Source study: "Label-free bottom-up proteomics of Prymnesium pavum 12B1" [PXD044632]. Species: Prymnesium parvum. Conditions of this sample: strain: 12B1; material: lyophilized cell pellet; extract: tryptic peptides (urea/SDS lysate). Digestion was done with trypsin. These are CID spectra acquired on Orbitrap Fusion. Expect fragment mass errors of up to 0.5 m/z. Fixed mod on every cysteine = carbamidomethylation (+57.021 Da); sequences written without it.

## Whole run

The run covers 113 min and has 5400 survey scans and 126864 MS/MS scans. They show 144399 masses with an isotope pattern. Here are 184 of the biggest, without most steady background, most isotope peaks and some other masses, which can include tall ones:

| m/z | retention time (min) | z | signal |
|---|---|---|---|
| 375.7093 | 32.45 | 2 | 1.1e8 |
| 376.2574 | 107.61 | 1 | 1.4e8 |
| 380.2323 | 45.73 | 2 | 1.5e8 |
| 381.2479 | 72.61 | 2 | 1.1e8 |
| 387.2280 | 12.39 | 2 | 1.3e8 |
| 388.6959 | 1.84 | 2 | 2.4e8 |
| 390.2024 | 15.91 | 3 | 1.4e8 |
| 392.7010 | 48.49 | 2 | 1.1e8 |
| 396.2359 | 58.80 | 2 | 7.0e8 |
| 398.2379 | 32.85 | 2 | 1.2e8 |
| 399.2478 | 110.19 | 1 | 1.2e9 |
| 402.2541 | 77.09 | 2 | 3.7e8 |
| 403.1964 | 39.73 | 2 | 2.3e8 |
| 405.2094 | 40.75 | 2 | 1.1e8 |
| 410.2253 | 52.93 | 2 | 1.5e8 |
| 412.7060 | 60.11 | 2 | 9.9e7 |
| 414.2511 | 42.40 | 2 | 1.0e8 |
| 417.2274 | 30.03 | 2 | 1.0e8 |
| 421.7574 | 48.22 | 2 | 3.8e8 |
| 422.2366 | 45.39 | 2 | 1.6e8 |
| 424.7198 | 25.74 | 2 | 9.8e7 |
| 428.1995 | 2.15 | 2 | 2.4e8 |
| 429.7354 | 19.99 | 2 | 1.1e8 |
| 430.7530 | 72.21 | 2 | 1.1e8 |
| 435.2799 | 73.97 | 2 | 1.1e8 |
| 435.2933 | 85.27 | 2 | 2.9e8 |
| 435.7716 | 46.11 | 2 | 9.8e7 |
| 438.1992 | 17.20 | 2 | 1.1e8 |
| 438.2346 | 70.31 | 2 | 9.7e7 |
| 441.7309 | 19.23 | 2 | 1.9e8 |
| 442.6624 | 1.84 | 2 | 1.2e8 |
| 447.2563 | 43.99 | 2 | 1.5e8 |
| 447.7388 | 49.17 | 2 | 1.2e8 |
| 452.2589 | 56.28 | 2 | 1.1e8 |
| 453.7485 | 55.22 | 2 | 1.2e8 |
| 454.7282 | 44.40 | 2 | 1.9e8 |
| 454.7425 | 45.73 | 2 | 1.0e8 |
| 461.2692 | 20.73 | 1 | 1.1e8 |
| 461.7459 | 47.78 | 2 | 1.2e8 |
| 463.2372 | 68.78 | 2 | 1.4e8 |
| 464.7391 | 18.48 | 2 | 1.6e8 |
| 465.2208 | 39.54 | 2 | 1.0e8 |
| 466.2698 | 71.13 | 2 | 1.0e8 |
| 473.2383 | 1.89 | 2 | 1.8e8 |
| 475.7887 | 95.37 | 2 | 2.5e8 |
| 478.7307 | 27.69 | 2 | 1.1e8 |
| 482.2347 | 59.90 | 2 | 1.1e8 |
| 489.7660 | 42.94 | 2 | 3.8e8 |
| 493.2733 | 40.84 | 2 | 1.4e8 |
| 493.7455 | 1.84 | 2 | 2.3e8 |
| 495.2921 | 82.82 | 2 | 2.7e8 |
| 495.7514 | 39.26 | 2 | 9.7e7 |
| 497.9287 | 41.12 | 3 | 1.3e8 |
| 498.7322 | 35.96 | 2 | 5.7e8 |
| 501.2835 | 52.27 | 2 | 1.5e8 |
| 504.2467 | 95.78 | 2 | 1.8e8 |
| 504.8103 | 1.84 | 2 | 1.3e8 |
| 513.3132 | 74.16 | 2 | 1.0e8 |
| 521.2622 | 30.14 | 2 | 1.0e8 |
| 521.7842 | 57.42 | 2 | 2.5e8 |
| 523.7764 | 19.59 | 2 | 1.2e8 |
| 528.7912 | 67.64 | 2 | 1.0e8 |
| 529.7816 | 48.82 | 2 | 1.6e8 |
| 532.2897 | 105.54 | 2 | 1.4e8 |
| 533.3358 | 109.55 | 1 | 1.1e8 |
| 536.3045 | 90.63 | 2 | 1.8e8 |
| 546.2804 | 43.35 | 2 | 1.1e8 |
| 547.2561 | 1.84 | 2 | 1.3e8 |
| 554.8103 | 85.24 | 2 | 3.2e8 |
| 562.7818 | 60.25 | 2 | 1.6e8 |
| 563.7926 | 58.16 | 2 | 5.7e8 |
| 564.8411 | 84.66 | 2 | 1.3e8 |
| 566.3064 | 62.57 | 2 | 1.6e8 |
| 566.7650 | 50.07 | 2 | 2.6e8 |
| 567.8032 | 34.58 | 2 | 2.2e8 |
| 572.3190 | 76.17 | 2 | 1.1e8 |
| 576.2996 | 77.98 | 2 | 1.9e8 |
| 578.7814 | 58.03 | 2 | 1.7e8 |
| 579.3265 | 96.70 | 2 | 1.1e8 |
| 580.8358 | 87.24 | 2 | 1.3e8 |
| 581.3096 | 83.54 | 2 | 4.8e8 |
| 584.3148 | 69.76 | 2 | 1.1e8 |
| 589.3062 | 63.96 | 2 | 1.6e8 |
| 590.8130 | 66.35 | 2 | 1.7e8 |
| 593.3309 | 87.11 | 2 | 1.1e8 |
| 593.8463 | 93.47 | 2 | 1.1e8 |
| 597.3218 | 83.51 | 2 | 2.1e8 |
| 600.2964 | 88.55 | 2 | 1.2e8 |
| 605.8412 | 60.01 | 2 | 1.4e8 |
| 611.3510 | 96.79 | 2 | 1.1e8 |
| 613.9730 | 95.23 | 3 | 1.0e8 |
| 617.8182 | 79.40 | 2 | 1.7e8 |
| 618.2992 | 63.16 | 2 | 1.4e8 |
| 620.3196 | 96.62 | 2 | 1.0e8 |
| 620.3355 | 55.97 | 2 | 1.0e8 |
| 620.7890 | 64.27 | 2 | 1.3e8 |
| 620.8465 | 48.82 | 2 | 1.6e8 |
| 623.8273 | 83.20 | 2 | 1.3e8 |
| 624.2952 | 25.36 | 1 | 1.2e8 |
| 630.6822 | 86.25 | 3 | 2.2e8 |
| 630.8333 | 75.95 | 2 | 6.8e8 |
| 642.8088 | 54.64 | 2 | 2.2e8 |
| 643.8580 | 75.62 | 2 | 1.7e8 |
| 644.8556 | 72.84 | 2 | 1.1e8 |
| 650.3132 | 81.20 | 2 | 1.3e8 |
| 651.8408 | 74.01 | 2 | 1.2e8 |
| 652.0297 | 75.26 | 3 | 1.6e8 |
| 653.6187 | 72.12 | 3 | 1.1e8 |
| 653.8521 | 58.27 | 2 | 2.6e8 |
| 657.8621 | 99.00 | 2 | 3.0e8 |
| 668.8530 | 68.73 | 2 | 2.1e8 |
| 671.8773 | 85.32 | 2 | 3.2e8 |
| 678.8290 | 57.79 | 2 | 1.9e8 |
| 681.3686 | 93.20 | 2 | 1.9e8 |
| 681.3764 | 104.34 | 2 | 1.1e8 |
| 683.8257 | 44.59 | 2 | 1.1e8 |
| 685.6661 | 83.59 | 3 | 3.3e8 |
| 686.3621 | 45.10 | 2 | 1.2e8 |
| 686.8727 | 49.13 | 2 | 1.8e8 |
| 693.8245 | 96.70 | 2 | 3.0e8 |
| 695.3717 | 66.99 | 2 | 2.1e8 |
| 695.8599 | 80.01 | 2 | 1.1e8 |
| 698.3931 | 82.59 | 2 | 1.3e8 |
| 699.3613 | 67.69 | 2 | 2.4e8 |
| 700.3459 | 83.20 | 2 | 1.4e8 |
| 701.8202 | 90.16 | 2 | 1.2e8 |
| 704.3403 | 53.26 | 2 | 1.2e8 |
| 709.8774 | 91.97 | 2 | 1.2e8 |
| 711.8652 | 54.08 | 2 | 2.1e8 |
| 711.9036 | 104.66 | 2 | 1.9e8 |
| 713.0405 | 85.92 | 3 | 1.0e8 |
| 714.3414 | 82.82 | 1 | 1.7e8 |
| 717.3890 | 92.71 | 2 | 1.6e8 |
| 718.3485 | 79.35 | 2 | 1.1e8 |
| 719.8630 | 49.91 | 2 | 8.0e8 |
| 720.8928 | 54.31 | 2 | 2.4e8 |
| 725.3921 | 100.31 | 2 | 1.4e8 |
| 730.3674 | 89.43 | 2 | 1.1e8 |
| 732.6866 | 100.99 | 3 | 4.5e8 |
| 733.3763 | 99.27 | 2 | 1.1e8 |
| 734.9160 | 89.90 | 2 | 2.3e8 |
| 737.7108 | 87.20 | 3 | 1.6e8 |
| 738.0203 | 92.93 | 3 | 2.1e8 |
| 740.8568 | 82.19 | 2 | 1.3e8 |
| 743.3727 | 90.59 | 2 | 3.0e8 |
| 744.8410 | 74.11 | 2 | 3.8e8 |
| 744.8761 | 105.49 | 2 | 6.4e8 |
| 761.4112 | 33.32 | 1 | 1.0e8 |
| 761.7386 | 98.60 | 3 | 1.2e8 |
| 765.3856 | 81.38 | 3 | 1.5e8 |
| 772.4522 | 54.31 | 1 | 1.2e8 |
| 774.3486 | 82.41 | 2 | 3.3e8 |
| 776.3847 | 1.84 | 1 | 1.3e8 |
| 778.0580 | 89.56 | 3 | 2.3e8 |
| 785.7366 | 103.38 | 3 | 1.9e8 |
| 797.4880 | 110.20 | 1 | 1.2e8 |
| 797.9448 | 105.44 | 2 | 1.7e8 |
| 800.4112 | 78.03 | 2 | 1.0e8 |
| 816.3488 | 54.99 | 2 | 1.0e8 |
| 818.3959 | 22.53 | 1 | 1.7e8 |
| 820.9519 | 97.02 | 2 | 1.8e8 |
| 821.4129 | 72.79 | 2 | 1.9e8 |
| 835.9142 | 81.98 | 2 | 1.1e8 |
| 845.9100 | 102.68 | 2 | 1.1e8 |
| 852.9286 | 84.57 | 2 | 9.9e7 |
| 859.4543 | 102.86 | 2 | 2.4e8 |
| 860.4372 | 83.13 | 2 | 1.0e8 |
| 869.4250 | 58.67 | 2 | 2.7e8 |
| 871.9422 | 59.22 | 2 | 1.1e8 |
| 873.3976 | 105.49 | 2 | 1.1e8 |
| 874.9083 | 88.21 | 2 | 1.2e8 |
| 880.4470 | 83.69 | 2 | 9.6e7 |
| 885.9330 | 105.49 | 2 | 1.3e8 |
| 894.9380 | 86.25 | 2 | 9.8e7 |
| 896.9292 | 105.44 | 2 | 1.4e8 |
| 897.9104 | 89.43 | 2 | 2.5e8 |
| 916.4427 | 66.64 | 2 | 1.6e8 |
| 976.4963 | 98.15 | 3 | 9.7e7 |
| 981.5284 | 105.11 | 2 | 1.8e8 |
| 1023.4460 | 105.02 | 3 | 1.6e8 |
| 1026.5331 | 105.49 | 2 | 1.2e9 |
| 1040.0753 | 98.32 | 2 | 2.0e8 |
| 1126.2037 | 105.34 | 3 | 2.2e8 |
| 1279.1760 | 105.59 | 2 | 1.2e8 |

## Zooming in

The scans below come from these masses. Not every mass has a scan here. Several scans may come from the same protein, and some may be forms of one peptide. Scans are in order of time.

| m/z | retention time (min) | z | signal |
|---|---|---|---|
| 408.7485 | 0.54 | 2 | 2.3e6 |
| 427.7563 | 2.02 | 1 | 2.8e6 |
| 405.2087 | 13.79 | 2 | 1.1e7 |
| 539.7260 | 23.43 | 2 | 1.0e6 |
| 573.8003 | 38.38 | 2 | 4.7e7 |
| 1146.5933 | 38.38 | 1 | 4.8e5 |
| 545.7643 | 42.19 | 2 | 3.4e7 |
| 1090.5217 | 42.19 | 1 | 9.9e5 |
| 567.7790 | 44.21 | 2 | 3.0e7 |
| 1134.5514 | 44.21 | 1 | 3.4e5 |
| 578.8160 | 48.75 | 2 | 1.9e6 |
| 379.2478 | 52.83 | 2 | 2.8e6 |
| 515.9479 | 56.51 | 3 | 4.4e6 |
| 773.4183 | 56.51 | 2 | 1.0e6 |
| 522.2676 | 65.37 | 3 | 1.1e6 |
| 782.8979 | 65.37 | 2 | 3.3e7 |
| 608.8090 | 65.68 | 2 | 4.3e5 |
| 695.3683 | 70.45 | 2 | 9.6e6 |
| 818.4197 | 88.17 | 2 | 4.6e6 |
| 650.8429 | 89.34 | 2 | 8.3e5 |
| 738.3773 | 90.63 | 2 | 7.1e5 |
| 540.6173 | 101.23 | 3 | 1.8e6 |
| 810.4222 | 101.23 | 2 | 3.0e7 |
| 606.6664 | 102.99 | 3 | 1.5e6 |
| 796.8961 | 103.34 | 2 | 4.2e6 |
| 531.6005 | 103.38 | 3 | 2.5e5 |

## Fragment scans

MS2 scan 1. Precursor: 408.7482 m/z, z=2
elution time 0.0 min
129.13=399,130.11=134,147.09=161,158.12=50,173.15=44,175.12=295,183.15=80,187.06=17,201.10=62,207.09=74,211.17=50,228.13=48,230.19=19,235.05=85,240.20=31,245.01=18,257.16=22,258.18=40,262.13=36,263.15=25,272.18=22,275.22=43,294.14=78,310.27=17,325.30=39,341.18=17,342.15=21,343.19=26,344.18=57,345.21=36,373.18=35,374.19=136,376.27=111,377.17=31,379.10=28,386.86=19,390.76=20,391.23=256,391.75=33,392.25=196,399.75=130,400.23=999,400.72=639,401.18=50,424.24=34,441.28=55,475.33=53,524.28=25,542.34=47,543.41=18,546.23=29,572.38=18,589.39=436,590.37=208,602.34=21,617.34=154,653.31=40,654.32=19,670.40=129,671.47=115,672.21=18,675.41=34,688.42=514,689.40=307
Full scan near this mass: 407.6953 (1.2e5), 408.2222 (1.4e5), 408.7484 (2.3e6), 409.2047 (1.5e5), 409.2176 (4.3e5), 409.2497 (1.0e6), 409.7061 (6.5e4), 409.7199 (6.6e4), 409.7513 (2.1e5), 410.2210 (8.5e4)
Proposed peptide: KVNVTQK, probability 99%
What each peak is: 129.13 is y(1)-H2O, 147.09 is y(1), 211.17 is b(2)-NH3, 228.13 is b(2), 257.16 is y(2)-H2O, 258.18 is y(2)-NH3, 275.22 is y(2), 325.30 is b(3)-NH3, 342.15 is b(3), 376.27 is y(3), 377.17 is y(3) 13C, 400.23 is parent-H2O(2+), 400.72 is parent-NH3(2+), 424.24 is b(4)-NH3, 441.28 is b(4), 475.33 is y(4), 524.28 is b(5)-H2O, 542.34 is b(5), 543.41 is b(5) 13C, 589.39 is y(5), 590.37 is y(5) 13C, 653.31 is b(6)-NH3, 654.32 is b(6)-NH3 13C, 670.40 is b(6), 688.42 is y(6)

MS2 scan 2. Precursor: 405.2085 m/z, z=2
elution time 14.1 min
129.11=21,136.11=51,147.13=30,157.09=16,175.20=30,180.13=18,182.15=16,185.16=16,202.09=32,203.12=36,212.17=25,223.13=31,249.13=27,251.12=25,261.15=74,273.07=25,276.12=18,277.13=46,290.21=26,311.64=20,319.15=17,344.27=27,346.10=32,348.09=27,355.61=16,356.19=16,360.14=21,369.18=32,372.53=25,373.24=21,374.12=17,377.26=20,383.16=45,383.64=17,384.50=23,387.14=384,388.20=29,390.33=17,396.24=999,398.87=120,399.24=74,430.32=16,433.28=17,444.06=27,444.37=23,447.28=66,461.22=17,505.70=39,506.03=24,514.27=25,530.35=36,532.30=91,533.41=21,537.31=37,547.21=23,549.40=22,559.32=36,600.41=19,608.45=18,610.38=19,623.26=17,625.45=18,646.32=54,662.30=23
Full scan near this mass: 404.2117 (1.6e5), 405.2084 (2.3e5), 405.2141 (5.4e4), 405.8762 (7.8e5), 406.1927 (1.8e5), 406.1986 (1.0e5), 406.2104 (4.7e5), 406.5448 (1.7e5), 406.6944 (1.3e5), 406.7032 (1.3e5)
Proposed peptide: QAYSVNK, probability 98%
What each peak is: 129.11 is y(1)-H2O, 136.11 is imm. Y, 147.13 is y(1), 261.15 is y(2), 346.10 is b(3)-NH3, 360.14 is y(3), 396.24 is parent-H2O(2+), 447.28 is y(4), 532.30 is b(5)-NH3, 533.41 is b(5)-NH3 13C, 549.40 is b(5), 646.32 is b(6)-NH3

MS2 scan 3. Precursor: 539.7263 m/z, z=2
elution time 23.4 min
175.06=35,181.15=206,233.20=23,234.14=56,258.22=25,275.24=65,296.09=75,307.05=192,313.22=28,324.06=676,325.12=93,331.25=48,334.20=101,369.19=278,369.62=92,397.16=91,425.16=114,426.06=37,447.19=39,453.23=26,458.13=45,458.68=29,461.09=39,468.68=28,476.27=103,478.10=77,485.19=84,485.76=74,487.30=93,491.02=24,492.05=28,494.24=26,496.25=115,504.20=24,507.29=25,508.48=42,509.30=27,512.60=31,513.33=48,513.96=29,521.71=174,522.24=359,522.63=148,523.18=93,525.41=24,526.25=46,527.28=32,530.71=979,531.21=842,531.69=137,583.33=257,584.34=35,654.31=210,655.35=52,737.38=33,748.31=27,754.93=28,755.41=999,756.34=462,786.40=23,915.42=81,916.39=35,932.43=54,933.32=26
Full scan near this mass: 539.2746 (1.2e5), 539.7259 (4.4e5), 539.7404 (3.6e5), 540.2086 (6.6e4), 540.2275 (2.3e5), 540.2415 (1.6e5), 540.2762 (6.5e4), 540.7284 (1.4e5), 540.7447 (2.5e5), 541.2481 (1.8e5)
Proposed peptide: YCTAGEYSK, probability 99%
What each peak is: 234.14 is y(2), 296.09 is a(2), 324.06 is b(2), 369.19 is y(7)-H2O(2+), 397.16 is a(3) or y(3), 425.16 is b(3), 426.06 is b(3) 13C, 478.10 is b(4)-H2O, 496.25 is b(4), 526.25 is y(4), 530.71 is parent-H2O(2+), 583.33 is y(5), 584.34 is y(5) 13C, 654.31 is y(6), 655.35 is y(6) 13C, 737.38 is y(7)-H2O, 755.41 is y(7), 756.34 is y(7) 13C, 915.42 is y(8), 916.39 is y(8) 13C, 932.43 is b(8), 933.32 is b(8) 13C

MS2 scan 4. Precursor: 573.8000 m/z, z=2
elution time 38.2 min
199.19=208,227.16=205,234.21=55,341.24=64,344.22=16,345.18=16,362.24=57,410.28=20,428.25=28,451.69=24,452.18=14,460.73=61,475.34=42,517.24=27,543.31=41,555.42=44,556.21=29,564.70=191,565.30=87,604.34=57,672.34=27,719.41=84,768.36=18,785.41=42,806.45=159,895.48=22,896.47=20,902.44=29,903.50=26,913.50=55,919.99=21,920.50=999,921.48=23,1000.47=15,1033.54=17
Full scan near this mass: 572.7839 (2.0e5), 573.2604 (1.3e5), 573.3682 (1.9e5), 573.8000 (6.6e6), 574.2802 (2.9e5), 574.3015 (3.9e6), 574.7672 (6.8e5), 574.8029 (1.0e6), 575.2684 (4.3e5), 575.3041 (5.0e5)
Proposed peptide: LINSDEIQSK, probability 99%
What each peak is: 199.19 is a(2), 227.16 is b(2), 234.21 is y(2), 341.24 is b(3), 344.22 is y(3)-H2O, 345.18 is y(3)-NH3, 362.24 is y(3), 410.28 is b(4)-H2O, 428.25 is b(4), 460.73 is y(8)(2+), 475.34 is y(4), 517.24 is y(9)(2+), 543.31 is b(5), 564.70 is parent-H2O(2+), 604.34 is y(5), 672.34 is b(6), 719.41 is y(6), 768.36 is b(7)-NH3, 785.41 is b(7), 806.45 is y(7), 895.48 is b(8)-H2O, 902.44 is y(8)-H2O, 913.50 is b(8), 920.50 is y(8), 921.48 is y(8) 13C, 1000.47 is b(9), 1033.54 is y(9)

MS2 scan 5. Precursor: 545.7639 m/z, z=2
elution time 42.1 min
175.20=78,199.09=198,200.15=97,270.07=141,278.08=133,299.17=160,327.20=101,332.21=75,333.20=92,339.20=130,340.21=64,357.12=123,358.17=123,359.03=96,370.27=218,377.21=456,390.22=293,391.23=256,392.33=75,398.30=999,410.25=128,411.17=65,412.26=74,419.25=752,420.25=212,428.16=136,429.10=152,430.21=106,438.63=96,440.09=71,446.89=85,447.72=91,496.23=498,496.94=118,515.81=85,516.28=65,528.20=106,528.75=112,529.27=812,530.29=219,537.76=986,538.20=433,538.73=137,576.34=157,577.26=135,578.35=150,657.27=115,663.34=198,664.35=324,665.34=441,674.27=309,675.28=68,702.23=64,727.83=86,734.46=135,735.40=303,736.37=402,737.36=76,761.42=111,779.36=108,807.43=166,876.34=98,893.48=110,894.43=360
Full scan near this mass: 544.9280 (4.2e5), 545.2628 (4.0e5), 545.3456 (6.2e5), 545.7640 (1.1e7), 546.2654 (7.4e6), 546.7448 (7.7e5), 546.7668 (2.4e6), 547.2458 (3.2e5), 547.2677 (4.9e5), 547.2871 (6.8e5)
Proposed peptide: TPSAASWGTGR, probability 90%
What each peak is: 175.20 is y(1), 199.09 is b(2), 332.21 is y(6)(2+), 333.20 is y(3), 339.20 is b(4)-H2O, 357.12 is b(4), 390.22 is y(4), 410.25 is b(5)-H2O, 428.16 is b(5), 446.89 is y(9)(2+), 576.34 is y(5), 663.34 is y(6), 734.46 is y(7)

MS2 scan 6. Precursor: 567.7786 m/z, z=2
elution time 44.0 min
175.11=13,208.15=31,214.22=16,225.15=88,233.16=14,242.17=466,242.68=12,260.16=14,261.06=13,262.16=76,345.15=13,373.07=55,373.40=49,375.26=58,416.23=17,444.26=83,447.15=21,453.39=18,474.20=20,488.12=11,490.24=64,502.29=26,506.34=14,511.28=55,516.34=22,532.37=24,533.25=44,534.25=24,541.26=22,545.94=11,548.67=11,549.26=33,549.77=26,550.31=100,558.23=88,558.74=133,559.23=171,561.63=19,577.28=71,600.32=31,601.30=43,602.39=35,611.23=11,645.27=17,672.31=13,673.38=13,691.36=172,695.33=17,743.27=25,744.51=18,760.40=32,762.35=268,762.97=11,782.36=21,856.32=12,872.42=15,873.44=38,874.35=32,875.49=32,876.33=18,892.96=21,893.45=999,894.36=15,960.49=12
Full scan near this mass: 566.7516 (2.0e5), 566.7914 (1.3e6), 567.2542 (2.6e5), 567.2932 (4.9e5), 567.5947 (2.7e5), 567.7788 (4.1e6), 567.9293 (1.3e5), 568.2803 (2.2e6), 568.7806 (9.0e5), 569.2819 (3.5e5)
Proposed peptide: LQMANSDLSR, probability 99%
What each peak is: 225.15 is b(2)-NH3, 242.17 is b(2), 262.16 is y(2), 375.26 is y(3), 444.26 is b(4), 447.15 is y(8)(2+), 490.24 is y(4), 511.28 is y(9)(2+), 541.26 is b(5)-NH3, 558.23 is b(5), 558.74 is parent-H2O(2+), 577.28 is y(5), 691.36 is y(6), 743.27 is b(7)-NH3, 760.40 is b(7), 762.35 is y(7), 873.44 is b(8), 893.45 is y(8), 894.36 is y(8) 13C

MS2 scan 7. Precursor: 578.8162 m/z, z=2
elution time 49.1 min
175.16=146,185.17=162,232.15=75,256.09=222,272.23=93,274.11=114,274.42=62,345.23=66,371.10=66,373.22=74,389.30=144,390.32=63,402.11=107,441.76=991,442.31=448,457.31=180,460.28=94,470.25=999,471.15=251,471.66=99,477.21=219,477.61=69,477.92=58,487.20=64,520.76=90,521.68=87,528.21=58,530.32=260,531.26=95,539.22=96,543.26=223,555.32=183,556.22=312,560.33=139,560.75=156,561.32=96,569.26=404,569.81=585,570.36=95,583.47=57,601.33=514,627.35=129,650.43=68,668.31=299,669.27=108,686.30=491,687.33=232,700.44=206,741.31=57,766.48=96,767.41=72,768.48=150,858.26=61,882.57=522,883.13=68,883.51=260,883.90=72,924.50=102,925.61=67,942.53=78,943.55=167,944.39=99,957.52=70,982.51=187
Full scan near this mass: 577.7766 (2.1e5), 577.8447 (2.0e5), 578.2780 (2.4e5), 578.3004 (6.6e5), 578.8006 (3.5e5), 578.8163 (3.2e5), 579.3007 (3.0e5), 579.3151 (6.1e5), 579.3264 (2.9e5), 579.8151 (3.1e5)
Proposed peptide: VDELVAQQVR, probability 99%
What each peak is: 175.16 is y(1), 274.11 is y(2), 457.31 is b(4), 530.32 is y(4), 531.26 is y(4) 13C, 556.22 is b(5), 569.81 is parent-H2O(2+), 601.33 is y(5), 627.35 is b(6), 700.44 is y(6), 924.50 is y(8)-H2O, 942.53 is y(8), 982.51 is b(9)

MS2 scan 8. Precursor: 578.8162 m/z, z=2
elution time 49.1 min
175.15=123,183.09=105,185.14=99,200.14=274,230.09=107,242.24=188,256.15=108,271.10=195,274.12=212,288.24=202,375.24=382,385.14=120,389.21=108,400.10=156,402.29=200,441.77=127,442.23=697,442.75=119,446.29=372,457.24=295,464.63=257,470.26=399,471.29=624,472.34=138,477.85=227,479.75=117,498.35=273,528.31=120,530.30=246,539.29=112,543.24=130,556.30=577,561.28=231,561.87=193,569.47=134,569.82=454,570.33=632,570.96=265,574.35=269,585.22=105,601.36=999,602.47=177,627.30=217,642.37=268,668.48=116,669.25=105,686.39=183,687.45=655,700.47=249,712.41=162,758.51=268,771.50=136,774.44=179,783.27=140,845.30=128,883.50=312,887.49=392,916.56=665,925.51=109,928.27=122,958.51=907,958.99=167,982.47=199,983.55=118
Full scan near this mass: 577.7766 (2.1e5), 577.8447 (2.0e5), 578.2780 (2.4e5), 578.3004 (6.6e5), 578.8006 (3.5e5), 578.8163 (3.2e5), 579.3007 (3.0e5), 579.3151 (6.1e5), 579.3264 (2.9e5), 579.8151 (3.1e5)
Same precursor as scan 7 and at about the same time. The peaks in common include scan 7's b(5), b(6), b(9), y(1), y(2), y(4), y(5) and y(6).
Proposed peptide: VDELVAQQVR, probability 99%
What each peak is: 175.15 is y(1), 256.15 is y(2)-H2O, 274.12 is y(2), 402.29 is y(3), 457.24 is b(4), 530.30 is y(4), 556.30 is b(5), 569.82 is parent-H2O(2+), 601.36 is y(5), 602.47 is y(5) 13C, 627.30 is b(6), 700.47 is y(6), 883.50 is b(8), 925.51 is y(8)-NH3, 982.47 is b(9), 983.55 is b(9) 13C

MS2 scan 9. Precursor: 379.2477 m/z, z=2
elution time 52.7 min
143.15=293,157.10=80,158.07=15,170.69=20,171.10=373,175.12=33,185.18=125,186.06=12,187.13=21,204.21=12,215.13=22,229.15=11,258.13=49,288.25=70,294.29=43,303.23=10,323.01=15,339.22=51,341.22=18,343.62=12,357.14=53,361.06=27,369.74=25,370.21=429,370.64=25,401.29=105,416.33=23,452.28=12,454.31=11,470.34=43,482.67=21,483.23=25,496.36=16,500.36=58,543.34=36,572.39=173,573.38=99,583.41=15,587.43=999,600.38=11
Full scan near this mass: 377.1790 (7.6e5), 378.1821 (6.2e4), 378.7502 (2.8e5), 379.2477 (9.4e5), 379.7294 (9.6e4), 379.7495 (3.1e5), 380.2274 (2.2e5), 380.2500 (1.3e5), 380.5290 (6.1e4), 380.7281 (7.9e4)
Proposed peptide: AVSVLLR, probability 90%
What each peak is: 143.15 is a(2), 157.10 is y(1)-H2O, 171.10 is b(2), 175.12 is y(1), 258.13 is b(3), 288.25 is y(2), 294.29 is y(5)(2+), 339.22 is b(4)-H2O, 357.14 is b(4), 370.21 is parent-H2O(2+), 401.29 is y(3), 470.34 is b(5), 500.36 is y(4), 583.41 is b(6), 587.43 is y(5)

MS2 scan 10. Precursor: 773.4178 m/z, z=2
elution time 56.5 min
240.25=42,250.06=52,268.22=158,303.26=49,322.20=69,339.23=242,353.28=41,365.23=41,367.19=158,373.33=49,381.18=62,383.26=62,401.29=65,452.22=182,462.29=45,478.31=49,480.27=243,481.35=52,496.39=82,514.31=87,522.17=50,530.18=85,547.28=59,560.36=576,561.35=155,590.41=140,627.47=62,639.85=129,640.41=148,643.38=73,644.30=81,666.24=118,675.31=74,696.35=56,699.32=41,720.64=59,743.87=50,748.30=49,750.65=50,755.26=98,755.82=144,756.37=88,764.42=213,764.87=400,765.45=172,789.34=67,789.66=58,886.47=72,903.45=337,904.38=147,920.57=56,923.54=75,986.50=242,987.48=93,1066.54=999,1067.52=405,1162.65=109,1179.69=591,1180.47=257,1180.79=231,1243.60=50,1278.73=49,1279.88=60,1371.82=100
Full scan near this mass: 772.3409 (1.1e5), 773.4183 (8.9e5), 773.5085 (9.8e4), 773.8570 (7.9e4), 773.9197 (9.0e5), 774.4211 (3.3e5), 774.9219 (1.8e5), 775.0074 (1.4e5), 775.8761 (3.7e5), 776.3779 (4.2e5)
Proposed peptide: GPLVIYNNDSGIKR, probability 99%
What each peak is: 240.25 is a(3), 250.06 is b(3)-H2O, 268.22 is b(3), 303.26 is y(2), 339.23 is a(4), 367.19 is b(4), 452.22 is y(8)(2+) or a(5), 462.29 is b(5)-H2O, 480.27 is b(5), 481.35 is b(5) 13C, 560.36 is y(5), 561.35 is y(5) 13C, 590.41 is y(10)(2+), 639.85 is y(11)(2+), 643.38 is b(6), 675.31 is y(6), 696.35 is y(12)(2+), 764.42 is parent-H2O(2+), 789.34 is y(7), 886.47 is y(8)-NH3, 903.45 is y(8), 904.38 is y(8) 13C, 986.50 is b(9), 987.48 is b(9) 13C, 1066.54 is y(9), 1067.52 is y(9) 13C, 1162.65 is y(10)-NH3, 1179.69 is y(10), 1243.60 is b(12), 1278.73 is y(11), 1371.82 is b(13)

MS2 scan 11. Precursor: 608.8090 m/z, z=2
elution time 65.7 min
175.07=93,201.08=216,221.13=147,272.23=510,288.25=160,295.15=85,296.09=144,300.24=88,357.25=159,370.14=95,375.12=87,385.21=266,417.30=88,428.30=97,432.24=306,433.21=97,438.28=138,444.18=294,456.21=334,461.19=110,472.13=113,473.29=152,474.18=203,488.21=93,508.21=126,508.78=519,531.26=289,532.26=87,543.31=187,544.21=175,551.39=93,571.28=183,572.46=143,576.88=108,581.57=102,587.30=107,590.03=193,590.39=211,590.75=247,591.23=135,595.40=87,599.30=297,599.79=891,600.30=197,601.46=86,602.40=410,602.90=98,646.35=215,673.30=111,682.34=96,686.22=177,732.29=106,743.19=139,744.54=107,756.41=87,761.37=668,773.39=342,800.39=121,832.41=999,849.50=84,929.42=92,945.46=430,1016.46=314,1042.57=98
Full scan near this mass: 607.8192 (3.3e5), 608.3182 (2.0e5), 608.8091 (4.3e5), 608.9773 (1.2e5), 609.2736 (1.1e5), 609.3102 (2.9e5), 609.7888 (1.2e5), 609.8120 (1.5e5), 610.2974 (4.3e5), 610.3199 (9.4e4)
Proposed peptide: SLALADDGGELR, probability 99%
What each peak is: 175.07 is y(1), 201.08 is b(2), 272.23 is b(3), 288.25 is y(2), 357.25 is a(4), 385.21 is b(4), 417.30 is y(3), 428.30 is a(5), 438.28 is b(5)-H2O, 456.21 is b(5), 473.29 is y(9)(2+), 474.18 is y(4), 508.78 is y(10)(2+), 531.26 is y(5), 532.26 is y(5) 13C, 543.31 is a(6), 571.28 is b(6), 599.79 is parent-H2O(2+), 646.35 is y(6), 686.22 is b(7), 761.37 is y(7), 800.39 is b(9), 832.41 is y(8), 929.42 is b(10), 945.46 is y(9), 1016.46 is y(10), 1042.57 is b(11)

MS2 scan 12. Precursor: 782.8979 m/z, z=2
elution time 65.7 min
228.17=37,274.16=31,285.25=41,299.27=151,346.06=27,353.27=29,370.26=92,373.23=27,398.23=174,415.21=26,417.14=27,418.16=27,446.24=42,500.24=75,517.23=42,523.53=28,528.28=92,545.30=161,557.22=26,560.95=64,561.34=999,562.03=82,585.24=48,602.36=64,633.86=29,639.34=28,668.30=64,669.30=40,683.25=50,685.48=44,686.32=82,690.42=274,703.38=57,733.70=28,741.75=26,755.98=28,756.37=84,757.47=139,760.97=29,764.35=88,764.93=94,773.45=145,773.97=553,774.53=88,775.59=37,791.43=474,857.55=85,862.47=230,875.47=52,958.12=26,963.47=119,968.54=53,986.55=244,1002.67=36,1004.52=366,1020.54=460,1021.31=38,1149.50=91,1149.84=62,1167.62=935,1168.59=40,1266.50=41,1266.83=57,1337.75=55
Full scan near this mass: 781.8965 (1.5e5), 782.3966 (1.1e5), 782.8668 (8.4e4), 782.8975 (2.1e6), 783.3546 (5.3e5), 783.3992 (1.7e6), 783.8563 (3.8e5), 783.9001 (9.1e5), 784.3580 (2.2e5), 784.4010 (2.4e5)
Proposed peptide: LNAVFGTATEPSTTR, probability 99%
What each peak is: 228.17 is b(2), 299.27 is b(3), 370.26 is a(4), 398.23 is b(4), 446.24 is y(4)-H2O, 528.28 is b(5)-NH3, 545.30 is b(5), 561.34 is y(5), 585.24 is b(6)-NH3, 602.36 is b(6), 633.86 is y(12)(2+), 685.48 is b(7)-H2O, 686.32 is b(7)-NH3, 690.42 is y(6), 703.38 is b(7), 756.37 is b(8)-H2O, 757.47 is b(8)-NH3, 773.45 is y(7)-H2O, 773.97 is parent-H2O(2+), 791.43 is y(7), 857.55 is b(9)-H2O, 862.47 is y(8), 875.47 is b(9), 963.47 is y(9), 986.55 is b(10)-H2O, 1002.67 is y(10)-H2O, 1004.52 is b(10), 1020.54 is y(10), 1149.50 is y(11)-H2O, 1167.62 is y(11), 1168.59 is y(11) 13C, 1337.75 is y(13)

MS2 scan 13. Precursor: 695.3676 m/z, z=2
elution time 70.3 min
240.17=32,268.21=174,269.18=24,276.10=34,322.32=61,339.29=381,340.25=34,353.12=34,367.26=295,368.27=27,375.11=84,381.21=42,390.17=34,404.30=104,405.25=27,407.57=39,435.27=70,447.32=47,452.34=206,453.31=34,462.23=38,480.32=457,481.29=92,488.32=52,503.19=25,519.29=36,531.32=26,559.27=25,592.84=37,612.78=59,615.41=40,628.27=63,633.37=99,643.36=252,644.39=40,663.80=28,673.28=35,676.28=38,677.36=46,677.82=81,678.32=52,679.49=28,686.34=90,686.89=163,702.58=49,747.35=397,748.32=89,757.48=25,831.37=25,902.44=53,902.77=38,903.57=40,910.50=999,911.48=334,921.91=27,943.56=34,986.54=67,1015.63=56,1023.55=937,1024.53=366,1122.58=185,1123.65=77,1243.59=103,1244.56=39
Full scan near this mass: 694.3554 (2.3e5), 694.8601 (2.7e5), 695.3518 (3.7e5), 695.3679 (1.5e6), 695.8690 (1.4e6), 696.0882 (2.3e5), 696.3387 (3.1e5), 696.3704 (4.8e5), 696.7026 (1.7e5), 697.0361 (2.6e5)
Against scan 10, the neutral mass is about 156.10 Da lighter. Shared peaks include that scan's b(3), b(4), b(5), b(6), b(9) and b(12). Shifted by that mass: scan 10's y(5) to 404.30 (y(4) here), y(6) to 519.29 (y(5) here), y(7) to 633.37 (y(6) here), y(8) to 747.35 (y(7) here), y(9) to 910.50 (y(8) here).
Proposed peptide: GPLVIYNNDSGIK, probability 99%
What each peak is: 240.17 is a(3), 268.21 is b(3), 339.29 is a(4), 367.26 is b(4), 368.27 is b(4) 13C, 404.30 is y(4), 405.25 is y(4) 13C, 452.34 is a(5), 480.32 is b(5), 481.29 is b(5) 13C, 519.29 is y(5), 633.37 is y(6), 643.36 is b(6), 644.39 is b(6) 13C, 686.34 is parent-H2O(2+), 747.35 is y(7), 748.32 is y(7) 13C, 757.48 is b(7), 910.50 is y(8), 911.48 is y(8) 13C, 986.54 is b(9), 1023.55 is y(9), 1024.53 is y(9) 13C, 1122.58 is y(10), 1123.65 is y(10) 13C, 1243.59 is b(12), 1244.56 is b(12) 13C

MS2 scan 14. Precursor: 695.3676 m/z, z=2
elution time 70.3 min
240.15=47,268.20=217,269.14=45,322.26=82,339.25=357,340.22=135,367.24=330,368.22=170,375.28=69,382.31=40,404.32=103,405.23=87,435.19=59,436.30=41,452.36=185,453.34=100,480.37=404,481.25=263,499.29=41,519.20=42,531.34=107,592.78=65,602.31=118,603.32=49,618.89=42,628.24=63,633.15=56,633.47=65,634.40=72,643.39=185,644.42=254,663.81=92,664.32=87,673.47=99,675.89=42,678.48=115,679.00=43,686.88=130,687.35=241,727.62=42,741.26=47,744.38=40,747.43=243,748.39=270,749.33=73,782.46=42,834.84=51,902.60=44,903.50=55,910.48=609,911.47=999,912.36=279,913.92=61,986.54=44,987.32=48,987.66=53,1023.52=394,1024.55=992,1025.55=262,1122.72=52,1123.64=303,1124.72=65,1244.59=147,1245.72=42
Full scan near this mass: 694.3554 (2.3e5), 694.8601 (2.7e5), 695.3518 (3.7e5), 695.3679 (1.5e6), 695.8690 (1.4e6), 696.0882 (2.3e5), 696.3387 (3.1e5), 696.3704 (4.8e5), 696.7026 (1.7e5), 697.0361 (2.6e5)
Same precursor as scan 13 and at about the same time. Recurring here: scan 13's b(9), y(4), y(5), y(6), y(7), y(8), y(9) and y(10).
Proposed peptide: GPLVIYNNDSGIK, probability 99%
What each peak is: 240.15 is a(3), 268.20 is b(3), 339.25 is a(4), 367.24 is b(4), 404.32 is y(4), 452.36 is a(5), 480.37 is b(5), 519.20 is y(5), 633.47 is y(6), 643.39 is b(6), 687.35 is parent-NH3(2+), 747.43 is y(7), 910.48 is y(8), 986.54 is b(9), 1023.52 is y(9), 1122.72 is y(10)

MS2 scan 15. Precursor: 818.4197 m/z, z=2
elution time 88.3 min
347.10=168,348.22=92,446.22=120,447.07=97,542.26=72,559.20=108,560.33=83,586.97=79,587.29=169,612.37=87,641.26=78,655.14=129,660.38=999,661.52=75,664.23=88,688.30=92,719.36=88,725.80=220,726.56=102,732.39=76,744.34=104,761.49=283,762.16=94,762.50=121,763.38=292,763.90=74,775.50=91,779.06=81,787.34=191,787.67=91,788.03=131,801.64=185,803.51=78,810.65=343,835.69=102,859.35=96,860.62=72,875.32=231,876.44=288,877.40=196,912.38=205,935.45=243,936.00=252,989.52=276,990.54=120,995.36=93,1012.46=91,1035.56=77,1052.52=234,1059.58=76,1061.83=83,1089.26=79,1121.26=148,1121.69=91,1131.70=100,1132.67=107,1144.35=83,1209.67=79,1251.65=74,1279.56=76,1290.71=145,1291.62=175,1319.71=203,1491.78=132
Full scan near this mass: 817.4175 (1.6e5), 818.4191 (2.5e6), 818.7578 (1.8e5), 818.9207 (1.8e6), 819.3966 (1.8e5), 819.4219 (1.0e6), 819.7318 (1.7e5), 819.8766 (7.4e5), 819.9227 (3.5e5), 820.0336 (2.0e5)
Proposed peptide: STVAM[Oxidation]AALNPFAVEAK, probability 90%
What each peak is: 347.10 is y(3), 446.22 is y(4), 559.20 is b(6)-H2O, 664.23 is y(6), 744.34 is y(7)-NH3, 761.49 is y(7) or b(8), 875.32 is y(8) or b(9), 1059.58 is y(10)

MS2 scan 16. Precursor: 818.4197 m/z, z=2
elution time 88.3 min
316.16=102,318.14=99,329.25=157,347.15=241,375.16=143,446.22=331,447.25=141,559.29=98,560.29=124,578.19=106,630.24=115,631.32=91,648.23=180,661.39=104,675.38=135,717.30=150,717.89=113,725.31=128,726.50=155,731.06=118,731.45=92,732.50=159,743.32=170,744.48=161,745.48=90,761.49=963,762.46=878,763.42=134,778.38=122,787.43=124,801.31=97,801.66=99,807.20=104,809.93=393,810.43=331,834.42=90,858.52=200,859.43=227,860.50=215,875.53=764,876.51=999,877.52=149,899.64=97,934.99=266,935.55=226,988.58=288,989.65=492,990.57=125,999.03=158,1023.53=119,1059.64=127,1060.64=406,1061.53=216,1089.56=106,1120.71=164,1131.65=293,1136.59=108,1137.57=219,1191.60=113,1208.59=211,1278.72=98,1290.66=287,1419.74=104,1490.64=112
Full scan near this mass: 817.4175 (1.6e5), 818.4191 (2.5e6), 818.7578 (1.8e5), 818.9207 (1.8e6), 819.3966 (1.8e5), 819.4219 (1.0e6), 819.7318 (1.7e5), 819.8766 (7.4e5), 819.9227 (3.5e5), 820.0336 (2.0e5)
The same precursor as scan 15 and at about the same time. Recurring here: that scan's y(3), y(4) and y(10).
Proposed peptide: STVAM[Oxidation]AALNPFAVEAK, probability 90%
What each peak is: 329.25 is y(3)-H2O, 347.15 is y(3), 446.22 is y(4), 559.29 is b(6)-H2O, 630.24 is b(7)-H2O, 648.23 is b(7), 743.32 is b(8)-H2O or y(7)-H2O, 761.49 is y(7) or b(8), 858.52 is b(9)-NH3 or y(8)-NH3, 875.53 is y(8), 988.58 is y(9), 1059.64 is y(10)

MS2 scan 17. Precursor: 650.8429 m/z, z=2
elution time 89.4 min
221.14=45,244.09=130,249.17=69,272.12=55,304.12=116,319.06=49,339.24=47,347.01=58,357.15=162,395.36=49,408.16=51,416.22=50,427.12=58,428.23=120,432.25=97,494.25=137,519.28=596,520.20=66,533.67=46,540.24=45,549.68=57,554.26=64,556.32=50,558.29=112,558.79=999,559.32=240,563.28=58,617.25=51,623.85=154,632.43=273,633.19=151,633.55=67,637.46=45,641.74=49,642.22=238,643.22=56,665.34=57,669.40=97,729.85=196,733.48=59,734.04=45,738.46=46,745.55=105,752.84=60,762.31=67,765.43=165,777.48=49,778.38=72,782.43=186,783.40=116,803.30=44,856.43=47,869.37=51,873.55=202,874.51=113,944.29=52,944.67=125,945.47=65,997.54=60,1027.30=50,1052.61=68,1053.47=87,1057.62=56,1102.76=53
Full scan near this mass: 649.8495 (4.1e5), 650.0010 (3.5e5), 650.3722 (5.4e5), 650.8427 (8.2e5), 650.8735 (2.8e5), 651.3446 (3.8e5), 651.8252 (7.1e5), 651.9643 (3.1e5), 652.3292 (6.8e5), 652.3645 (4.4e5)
Proposed peptide: NELAQLLSQER, probability 99%
What each peak is: 244.09 is b(2), 304.12 is y(2), 339.24 is b(3)-H2O, 357.15 is b(3), 428.23 is b(4), 432.25 is y(3), 519.28 is y(4), 520.20 is y(4) 13C, 556.32 is b(5), 632.43 is y(5), 669.40 is b(6), 745.55 is y(6), 765.43 is b(7)-NH3, 782.43 is b(7), 783.40 is b(7) 13C, 856.43 is y(7)-NH3, 869.37 is b(8), 873.55 is y(7), 874.51 is y(7) 13C, 944.67 is y(8), 997.54 is b(9), 1057.62 is y(9)

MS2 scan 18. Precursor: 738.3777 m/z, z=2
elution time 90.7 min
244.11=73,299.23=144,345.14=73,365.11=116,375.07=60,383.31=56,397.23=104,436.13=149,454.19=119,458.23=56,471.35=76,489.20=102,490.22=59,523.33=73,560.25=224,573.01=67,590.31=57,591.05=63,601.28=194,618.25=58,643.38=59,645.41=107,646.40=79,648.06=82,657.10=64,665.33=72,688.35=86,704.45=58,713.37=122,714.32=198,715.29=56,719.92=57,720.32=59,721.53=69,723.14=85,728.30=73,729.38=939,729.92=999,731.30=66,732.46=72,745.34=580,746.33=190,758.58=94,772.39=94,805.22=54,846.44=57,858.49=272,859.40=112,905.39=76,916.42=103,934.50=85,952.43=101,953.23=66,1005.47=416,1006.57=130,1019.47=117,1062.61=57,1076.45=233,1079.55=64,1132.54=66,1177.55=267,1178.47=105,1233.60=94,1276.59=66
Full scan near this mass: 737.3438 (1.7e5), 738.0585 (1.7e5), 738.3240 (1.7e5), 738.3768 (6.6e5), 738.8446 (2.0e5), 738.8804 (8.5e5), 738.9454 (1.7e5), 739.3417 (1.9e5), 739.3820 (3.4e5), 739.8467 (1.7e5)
Proposed peptide: QAVTAFLGQYYSK, probability 99%
What each peak is: 299.23 is b(3), 383.31 is b(4)-NH3, 397.23 is y(3), 454.19 is b(5)-NH3, 471.35 is b(5), 560.25 is y(4), 590.31 is a(6), 601.28 is b(6)-NH3, 618.25 is b(6), 688.35 is y(5), 713.37 is b(7)-H2O, 714.32 is b(7)-NH3, 715.29 is b(7)-NH3 13C, 728.30 is y(6)-NH3, 729.38 is parent-H2O(2+), 731.30 is b(7), 745.34 is y(6), 746.33 is y(6) 13C, 858.49 is y(7), 859.40 is y(7) 13C, 916.42 is b(9), 1005.47 is y(8), 1006.57 is y(8) 13C, 1062.61 is b(10)-NH3, 1076.45 is y(9), 1079.55 is b(10), 1177.55 is y(10), 1178.47 is y(10) 13C, 1276.59 is y(11)

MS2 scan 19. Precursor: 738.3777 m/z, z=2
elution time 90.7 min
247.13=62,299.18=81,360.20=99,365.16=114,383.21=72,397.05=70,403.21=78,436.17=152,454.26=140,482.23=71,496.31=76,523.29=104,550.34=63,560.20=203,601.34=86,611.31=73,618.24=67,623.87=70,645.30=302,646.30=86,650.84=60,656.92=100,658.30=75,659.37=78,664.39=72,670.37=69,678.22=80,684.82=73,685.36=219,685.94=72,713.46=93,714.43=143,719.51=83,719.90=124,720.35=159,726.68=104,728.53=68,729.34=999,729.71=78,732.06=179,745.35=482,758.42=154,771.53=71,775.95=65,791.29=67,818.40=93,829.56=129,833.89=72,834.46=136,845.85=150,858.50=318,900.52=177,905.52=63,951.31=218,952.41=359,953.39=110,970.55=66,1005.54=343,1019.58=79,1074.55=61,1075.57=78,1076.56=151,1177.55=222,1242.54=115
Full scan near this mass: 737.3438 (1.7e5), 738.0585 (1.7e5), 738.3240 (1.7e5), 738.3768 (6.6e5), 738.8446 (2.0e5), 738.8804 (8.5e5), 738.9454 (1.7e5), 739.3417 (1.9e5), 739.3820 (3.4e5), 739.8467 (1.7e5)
Same precursor as scan 18 and at about the same time. The peaks in common include scan 18's b(3), b(6), y(4), y(6), y(7), y(8), y(9) and y(10).
Proposed peptide: QAVTAFLGQYYSK, probability 99%
What each peak is: 299.18 is b(3), 383.21 is b(4)-NH3, 454.26 is b(5)-NH3, 560.20 is y(4), 601.34 is b(6)-NH3, 618.24 is b(6), 670.37 is y(5)-H2O, 713.46 is b(7)-H2O, 714.43 is b(7)-NH3, 729.34 is parent-H2O(2+), 745.35 is y(6), 771.53 is b(8)-NH3, 858.50 is y(7), 1005.54 is y(8), 1076.56 is y(9), 1177.55 is y(10), 1242.54 is b(11)

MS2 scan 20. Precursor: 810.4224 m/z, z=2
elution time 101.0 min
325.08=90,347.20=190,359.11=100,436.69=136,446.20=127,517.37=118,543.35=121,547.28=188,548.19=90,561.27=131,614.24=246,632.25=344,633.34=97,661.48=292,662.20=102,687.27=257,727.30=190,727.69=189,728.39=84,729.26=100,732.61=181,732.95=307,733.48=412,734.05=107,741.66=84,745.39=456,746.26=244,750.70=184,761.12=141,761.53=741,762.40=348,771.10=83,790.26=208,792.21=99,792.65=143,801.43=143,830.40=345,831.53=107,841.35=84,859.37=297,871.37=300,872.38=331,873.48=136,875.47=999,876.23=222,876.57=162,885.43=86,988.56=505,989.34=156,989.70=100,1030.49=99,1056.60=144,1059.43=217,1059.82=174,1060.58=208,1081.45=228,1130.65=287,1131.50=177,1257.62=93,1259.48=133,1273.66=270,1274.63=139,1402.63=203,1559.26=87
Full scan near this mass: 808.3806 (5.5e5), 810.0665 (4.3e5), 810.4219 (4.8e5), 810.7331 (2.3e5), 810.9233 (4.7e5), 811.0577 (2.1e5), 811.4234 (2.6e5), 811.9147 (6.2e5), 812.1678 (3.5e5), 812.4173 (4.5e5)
Against scan 16, this peptide measures about 15.99 Da lighter. Recurring here: scan 16's y(3), y(4), y(8) and y(9). Moved by the same mass: that scan's b(7) to 632.25.
Proposed peptide: STVAMAALNPFAVEAK, probability 99%
What each peak is: 347.20 is y(3), 359.11 is b(4), 446.20 is y(4), 517.37 is y(5), 543.35 is b(6)-H2O, 561.27 is b(6), 614.24 is b(7)-H2O, 632.25 is b(7), 633.34 is b(7) 13C, 727.30 is b(8)-H2O, 745.39 is b(8), 746.26 is b(8) 13C, 761.53 is y(7), 762.40 is y(7) 13C, 801.43 is parent-H2O(2+), 841.35 is b(9)-H2O, 859.37 is b(9), 875.47 is y(8), 988.56 is y(9), 1130.65 is y(11), 1131.50 is y(11) 13C, 1273.66 is b(13), 1274.63 is b(13) 13C, 1402.63 is b(14)

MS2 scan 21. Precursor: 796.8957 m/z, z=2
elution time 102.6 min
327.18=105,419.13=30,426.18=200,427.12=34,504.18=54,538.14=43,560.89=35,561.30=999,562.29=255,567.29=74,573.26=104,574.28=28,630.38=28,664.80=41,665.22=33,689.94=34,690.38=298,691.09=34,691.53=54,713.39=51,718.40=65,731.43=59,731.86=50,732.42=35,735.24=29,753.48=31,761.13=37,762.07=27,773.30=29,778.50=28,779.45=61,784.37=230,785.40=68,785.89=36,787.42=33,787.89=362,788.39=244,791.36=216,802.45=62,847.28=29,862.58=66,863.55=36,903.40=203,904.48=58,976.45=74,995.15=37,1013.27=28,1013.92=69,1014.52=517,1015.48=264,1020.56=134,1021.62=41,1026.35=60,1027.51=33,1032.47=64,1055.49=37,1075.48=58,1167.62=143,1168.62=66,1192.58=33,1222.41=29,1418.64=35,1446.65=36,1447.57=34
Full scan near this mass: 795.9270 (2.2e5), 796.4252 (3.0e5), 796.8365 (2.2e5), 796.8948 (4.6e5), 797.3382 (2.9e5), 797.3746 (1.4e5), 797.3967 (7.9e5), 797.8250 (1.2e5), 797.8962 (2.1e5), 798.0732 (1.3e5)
Compared with scan 12, the neutral mass is about 28.00 Da heavier. The peaks in common include scan 12's y(5), y(6), y(7), y(8), y(10) and y(11). Shifted by that mass: that scan's b(3) to 327.18, b(4) to 426.18, b(5) to 573.26, b(6) to 630.38, b(7) to 731.43.
Proposed peptide: [Formyl]-LNAVFGTATEPSTTR, probability 90%
What each peak is: 327.18 is b(3), 426.18 is b(4), 427.12 is b(4) 13C, 561.30 is y(5), 562.29 is y(5) 13C, 573.26 is b(5), 574.28 is b(5) 13C, 630.38 is b(6), 690.38 is y(6), 713.39 is b(7)-H2O, 731.43 is b(7), 773.30 is y(7)-H2O, 784.37 is b(8)-H2O, 787.89 is parent-H2O(2+), 791.36 is y(7), 802.45 is b(8), 862.58 is y(8), 863.55 is y(8) 13C, 903.40 is b(9), 904.48 is b(9) 13C, 1014.52 is b(10)-H2O, 1020.56 is y(10), 1021.62 is y(10) 13C, 1032.47 is b(10), 1167.62 is y(11), 1168.62 is y(11) 13C, 1418.64 is b(14)

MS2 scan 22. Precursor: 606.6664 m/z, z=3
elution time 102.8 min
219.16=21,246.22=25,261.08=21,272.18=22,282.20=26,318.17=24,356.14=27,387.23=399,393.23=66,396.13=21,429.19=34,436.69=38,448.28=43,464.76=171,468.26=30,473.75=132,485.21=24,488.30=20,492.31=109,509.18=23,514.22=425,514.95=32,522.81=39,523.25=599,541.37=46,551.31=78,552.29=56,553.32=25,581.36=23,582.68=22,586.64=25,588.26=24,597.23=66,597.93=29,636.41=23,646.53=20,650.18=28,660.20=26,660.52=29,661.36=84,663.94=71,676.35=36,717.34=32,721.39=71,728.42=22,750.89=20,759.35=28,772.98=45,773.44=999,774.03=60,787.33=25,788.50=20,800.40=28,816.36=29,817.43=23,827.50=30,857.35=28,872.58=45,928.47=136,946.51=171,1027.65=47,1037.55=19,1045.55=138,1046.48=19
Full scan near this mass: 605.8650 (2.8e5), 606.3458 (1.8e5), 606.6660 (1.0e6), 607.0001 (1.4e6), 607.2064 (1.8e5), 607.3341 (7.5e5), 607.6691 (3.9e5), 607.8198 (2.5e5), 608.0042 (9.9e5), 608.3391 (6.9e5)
Proposed peptide: FAVASAVAASAVPALVM[Oxidation]AR, probability 99%
What each peak is: 219.16 is b(2), 246.22 is y(2), 318.17 is b(3), 387.23 is y(7)(2+), 393.23 is y(3), 464.76 is b(11)-H2O(2+), 473.75 is b(11)(2+), 492.31 is y(4), 514.22 is b(12)-H2O(2+), 523.25 is b(12)(2+), 551.31 is y(11)(2+), 636.41 is y(13)(2+), 676.35 is y(6), 717.34 is b(8), 773.44 is y(7), 872.58 is y(8), 928.47 is b(11)-H2O, 946.51 is b(11), 1045.55 is b(12), 1046.48 is b(12) 13C

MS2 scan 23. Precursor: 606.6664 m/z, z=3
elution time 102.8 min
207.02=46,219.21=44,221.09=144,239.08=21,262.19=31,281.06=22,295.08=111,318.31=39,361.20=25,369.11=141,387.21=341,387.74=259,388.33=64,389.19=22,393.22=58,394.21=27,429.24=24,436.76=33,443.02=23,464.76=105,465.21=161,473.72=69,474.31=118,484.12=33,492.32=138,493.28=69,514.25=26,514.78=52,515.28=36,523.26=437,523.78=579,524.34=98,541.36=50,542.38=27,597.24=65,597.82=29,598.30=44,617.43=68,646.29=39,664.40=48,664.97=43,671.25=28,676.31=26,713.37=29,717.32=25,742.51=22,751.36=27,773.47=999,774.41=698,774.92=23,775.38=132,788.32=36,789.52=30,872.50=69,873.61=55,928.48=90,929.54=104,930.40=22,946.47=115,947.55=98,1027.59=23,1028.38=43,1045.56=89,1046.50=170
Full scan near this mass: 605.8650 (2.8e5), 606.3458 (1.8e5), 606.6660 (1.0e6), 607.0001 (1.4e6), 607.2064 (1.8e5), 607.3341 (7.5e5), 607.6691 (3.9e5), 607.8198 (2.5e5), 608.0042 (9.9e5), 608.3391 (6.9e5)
The same precursor as scan 22 and at about the same time. The peaks in common include scan 22's b(11)(2+), b(12), y(3), y(4), y(6), y(7), y(7)(2+) and y(8).
Proposed peptide: FAVASAVAASAVPALVM[Oxidation]AR, probability 99%
What each peak is: 219.21 is b(2), 318.31 is b(3), 387.21 is y(7)(2+), 393.22 is y(3), 436.76 is y(8)(2+), 464.76 is b(11)-H2O(2+), 473.72 is b(11)(2+), 492.32 is y(4), 523.78 is b(12)(2+), 646.29 is b(7), 676.31 is y(6), 713.37 is b(16)(2+), 717.32 is b(8), 773.47 is y(7), 872.50 is y(8), 928.48 is b(11)-H2O, 946.47 is b(11), 1027.59 is b(12)-H2O, 1045.56 is b(12)

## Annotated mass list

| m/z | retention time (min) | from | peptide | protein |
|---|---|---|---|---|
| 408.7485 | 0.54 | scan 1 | KVNVTQK | Large ribosomal subunit protein uL4 C-terminal domain-containing protein (A0AB34IED7) |
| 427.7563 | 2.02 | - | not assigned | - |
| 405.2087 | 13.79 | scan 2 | QAYSVNK | Large ribosomal subunit protein uL4 C-terminal domain-containing protein (A0AB34IED7) |
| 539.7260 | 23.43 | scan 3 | YCTAGEYSK | Peptidase S53 domain-containing protein (A0AB34JMS3) |
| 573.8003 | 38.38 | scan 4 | LINSDEIQSK | Large ribosomal subunit protein uL4 C-terminal domain-containing protein (A0AB34IED7) |
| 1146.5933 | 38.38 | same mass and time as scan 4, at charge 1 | LINSDEIQSK | Large ribosomal subunit protein uL4 C-terminal domain-containing protein (A0AB34IED7) |
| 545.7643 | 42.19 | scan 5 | TPSAASWGTGR | Large ribosomal subunit protein uL4 C-terminal domain-containing protein (A0AB34IED7) |
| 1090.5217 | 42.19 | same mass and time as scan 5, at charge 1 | TPSAASWGTGR | Large ribosomal subunit protein uL4 C-terminal domain-containing protein (A0AB34IED7) |
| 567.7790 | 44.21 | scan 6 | LQMANSDLSR | Large ribosomal subunit protein uL4 C-terminal domain-containing protein (A0AB34IED7) |
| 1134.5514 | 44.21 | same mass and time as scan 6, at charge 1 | LQMANSDLSR | Large ribosomal subunit protein uL4 C-terminal domain-containing protein (A0AB34IED7) |
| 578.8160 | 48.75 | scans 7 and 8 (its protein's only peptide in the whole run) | VDELVAQQVR | Endonuclease/exonuclease/phosphatase domain-containing protein (A0AB34JLB3) (rests on one peptide) |
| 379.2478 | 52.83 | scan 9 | AVSVLLR | - |
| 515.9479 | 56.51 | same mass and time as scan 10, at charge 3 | GPLVIYNNDSGIKR | Large ribosomal subunit protein uL4 C-terminal domain-containing protein (A0AB34IED7) |
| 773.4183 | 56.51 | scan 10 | GPLVIYNNDSGIKR | Large ribosomal subunit protein uL4 C-terminal domain-containing protein (A0AB34IED7) |
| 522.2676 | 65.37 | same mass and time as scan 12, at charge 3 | LNAVFGTATEPSTTR | Large ribosomal subunit protein uL4 C-terminal domain-containing protein (A0AB34IED7) |
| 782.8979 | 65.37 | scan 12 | LNAVFGTATEPSTTR | Large ribosomal subunit protein uL4 C-terminal domain-containing protein (A0AB34IED7) |
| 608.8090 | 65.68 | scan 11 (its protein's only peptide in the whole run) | SLALADDGGELR | NAD(P)-binding domain-containing protein (A0AB34IR53) (rests on one peptide) |
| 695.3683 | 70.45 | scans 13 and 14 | GPLVIYNNDSGIK | Large ribosomal subunit protein uL4 C-terminal domain-containing protein (A0AB34IED7) |
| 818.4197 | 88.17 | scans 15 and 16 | STVAM[Oxidation]AALNPFAVEAK | Large ribosomal subunit protein uL4 C-terminal domain-containing protein (A0AB34IED7) |
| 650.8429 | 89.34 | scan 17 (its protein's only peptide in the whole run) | NELAQLLSQER | PDZ domain-containing protein (A0AB34JXF9) (rests on one peptide) |
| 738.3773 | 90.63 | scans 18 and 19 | QAVTAFLGQYYSK | Peptidase S53 domain-containing protein (A0AB34JMS3) |
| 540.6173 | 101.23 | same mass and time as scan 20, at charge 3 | STVAMAALNPFAVEAK | Large ribosomal subunit protein uL4 C-terminal domain-containing protein (A0AB34IED7) |
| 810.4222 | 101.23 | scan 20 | STVAMAALNPFAVEAK | Large ribosomal subunit protein uL4 C-terminal domain-containing protein (A0AB34IED7) |
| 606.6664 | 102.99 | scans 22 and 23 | FAVASAVAASAVPALVM[Oxidation]AR | Large ribosomal subunit protein uL4 C-terminal domain-containing protein (A0AB34IED7) |
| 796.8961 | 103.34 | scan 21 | [Formyl]-LNAVFGTATEPSTTR | Large ribosomal subunit protein uL4 C-terminal domain-containing protein (A0AB34IED7) |
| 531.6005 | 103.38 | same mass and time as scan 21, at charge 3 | [Formyl]-LNAVFGTATEPSTTR | Large ribosomal subunit protein uL4 C-terminal domain-containing protein (A0AB34IED7) |

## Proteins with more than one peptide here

- Scans 1, 2, 4, 5, 6, 10, 12, 13, 14, 15, 16, 20, 21, 22 and 23: 10 peptides of Large ribosomal subunit protein uL4 C-terminal domain-containing protein (AB1Y20_014226, A0AB34IED7). These scans cover residues 47-53, 58-68, 111-117, 119-137, 203-216, 257-271, 283-302 and 322-337 of its 378 residues.
- Scans 3, 18 and 19: 2 peptides of Peptidase S53 domain-containing protein (AB1Y20_018195, A0AB34JMS3). These scans cover residues 218-230 and 240-248 of its 559 residues.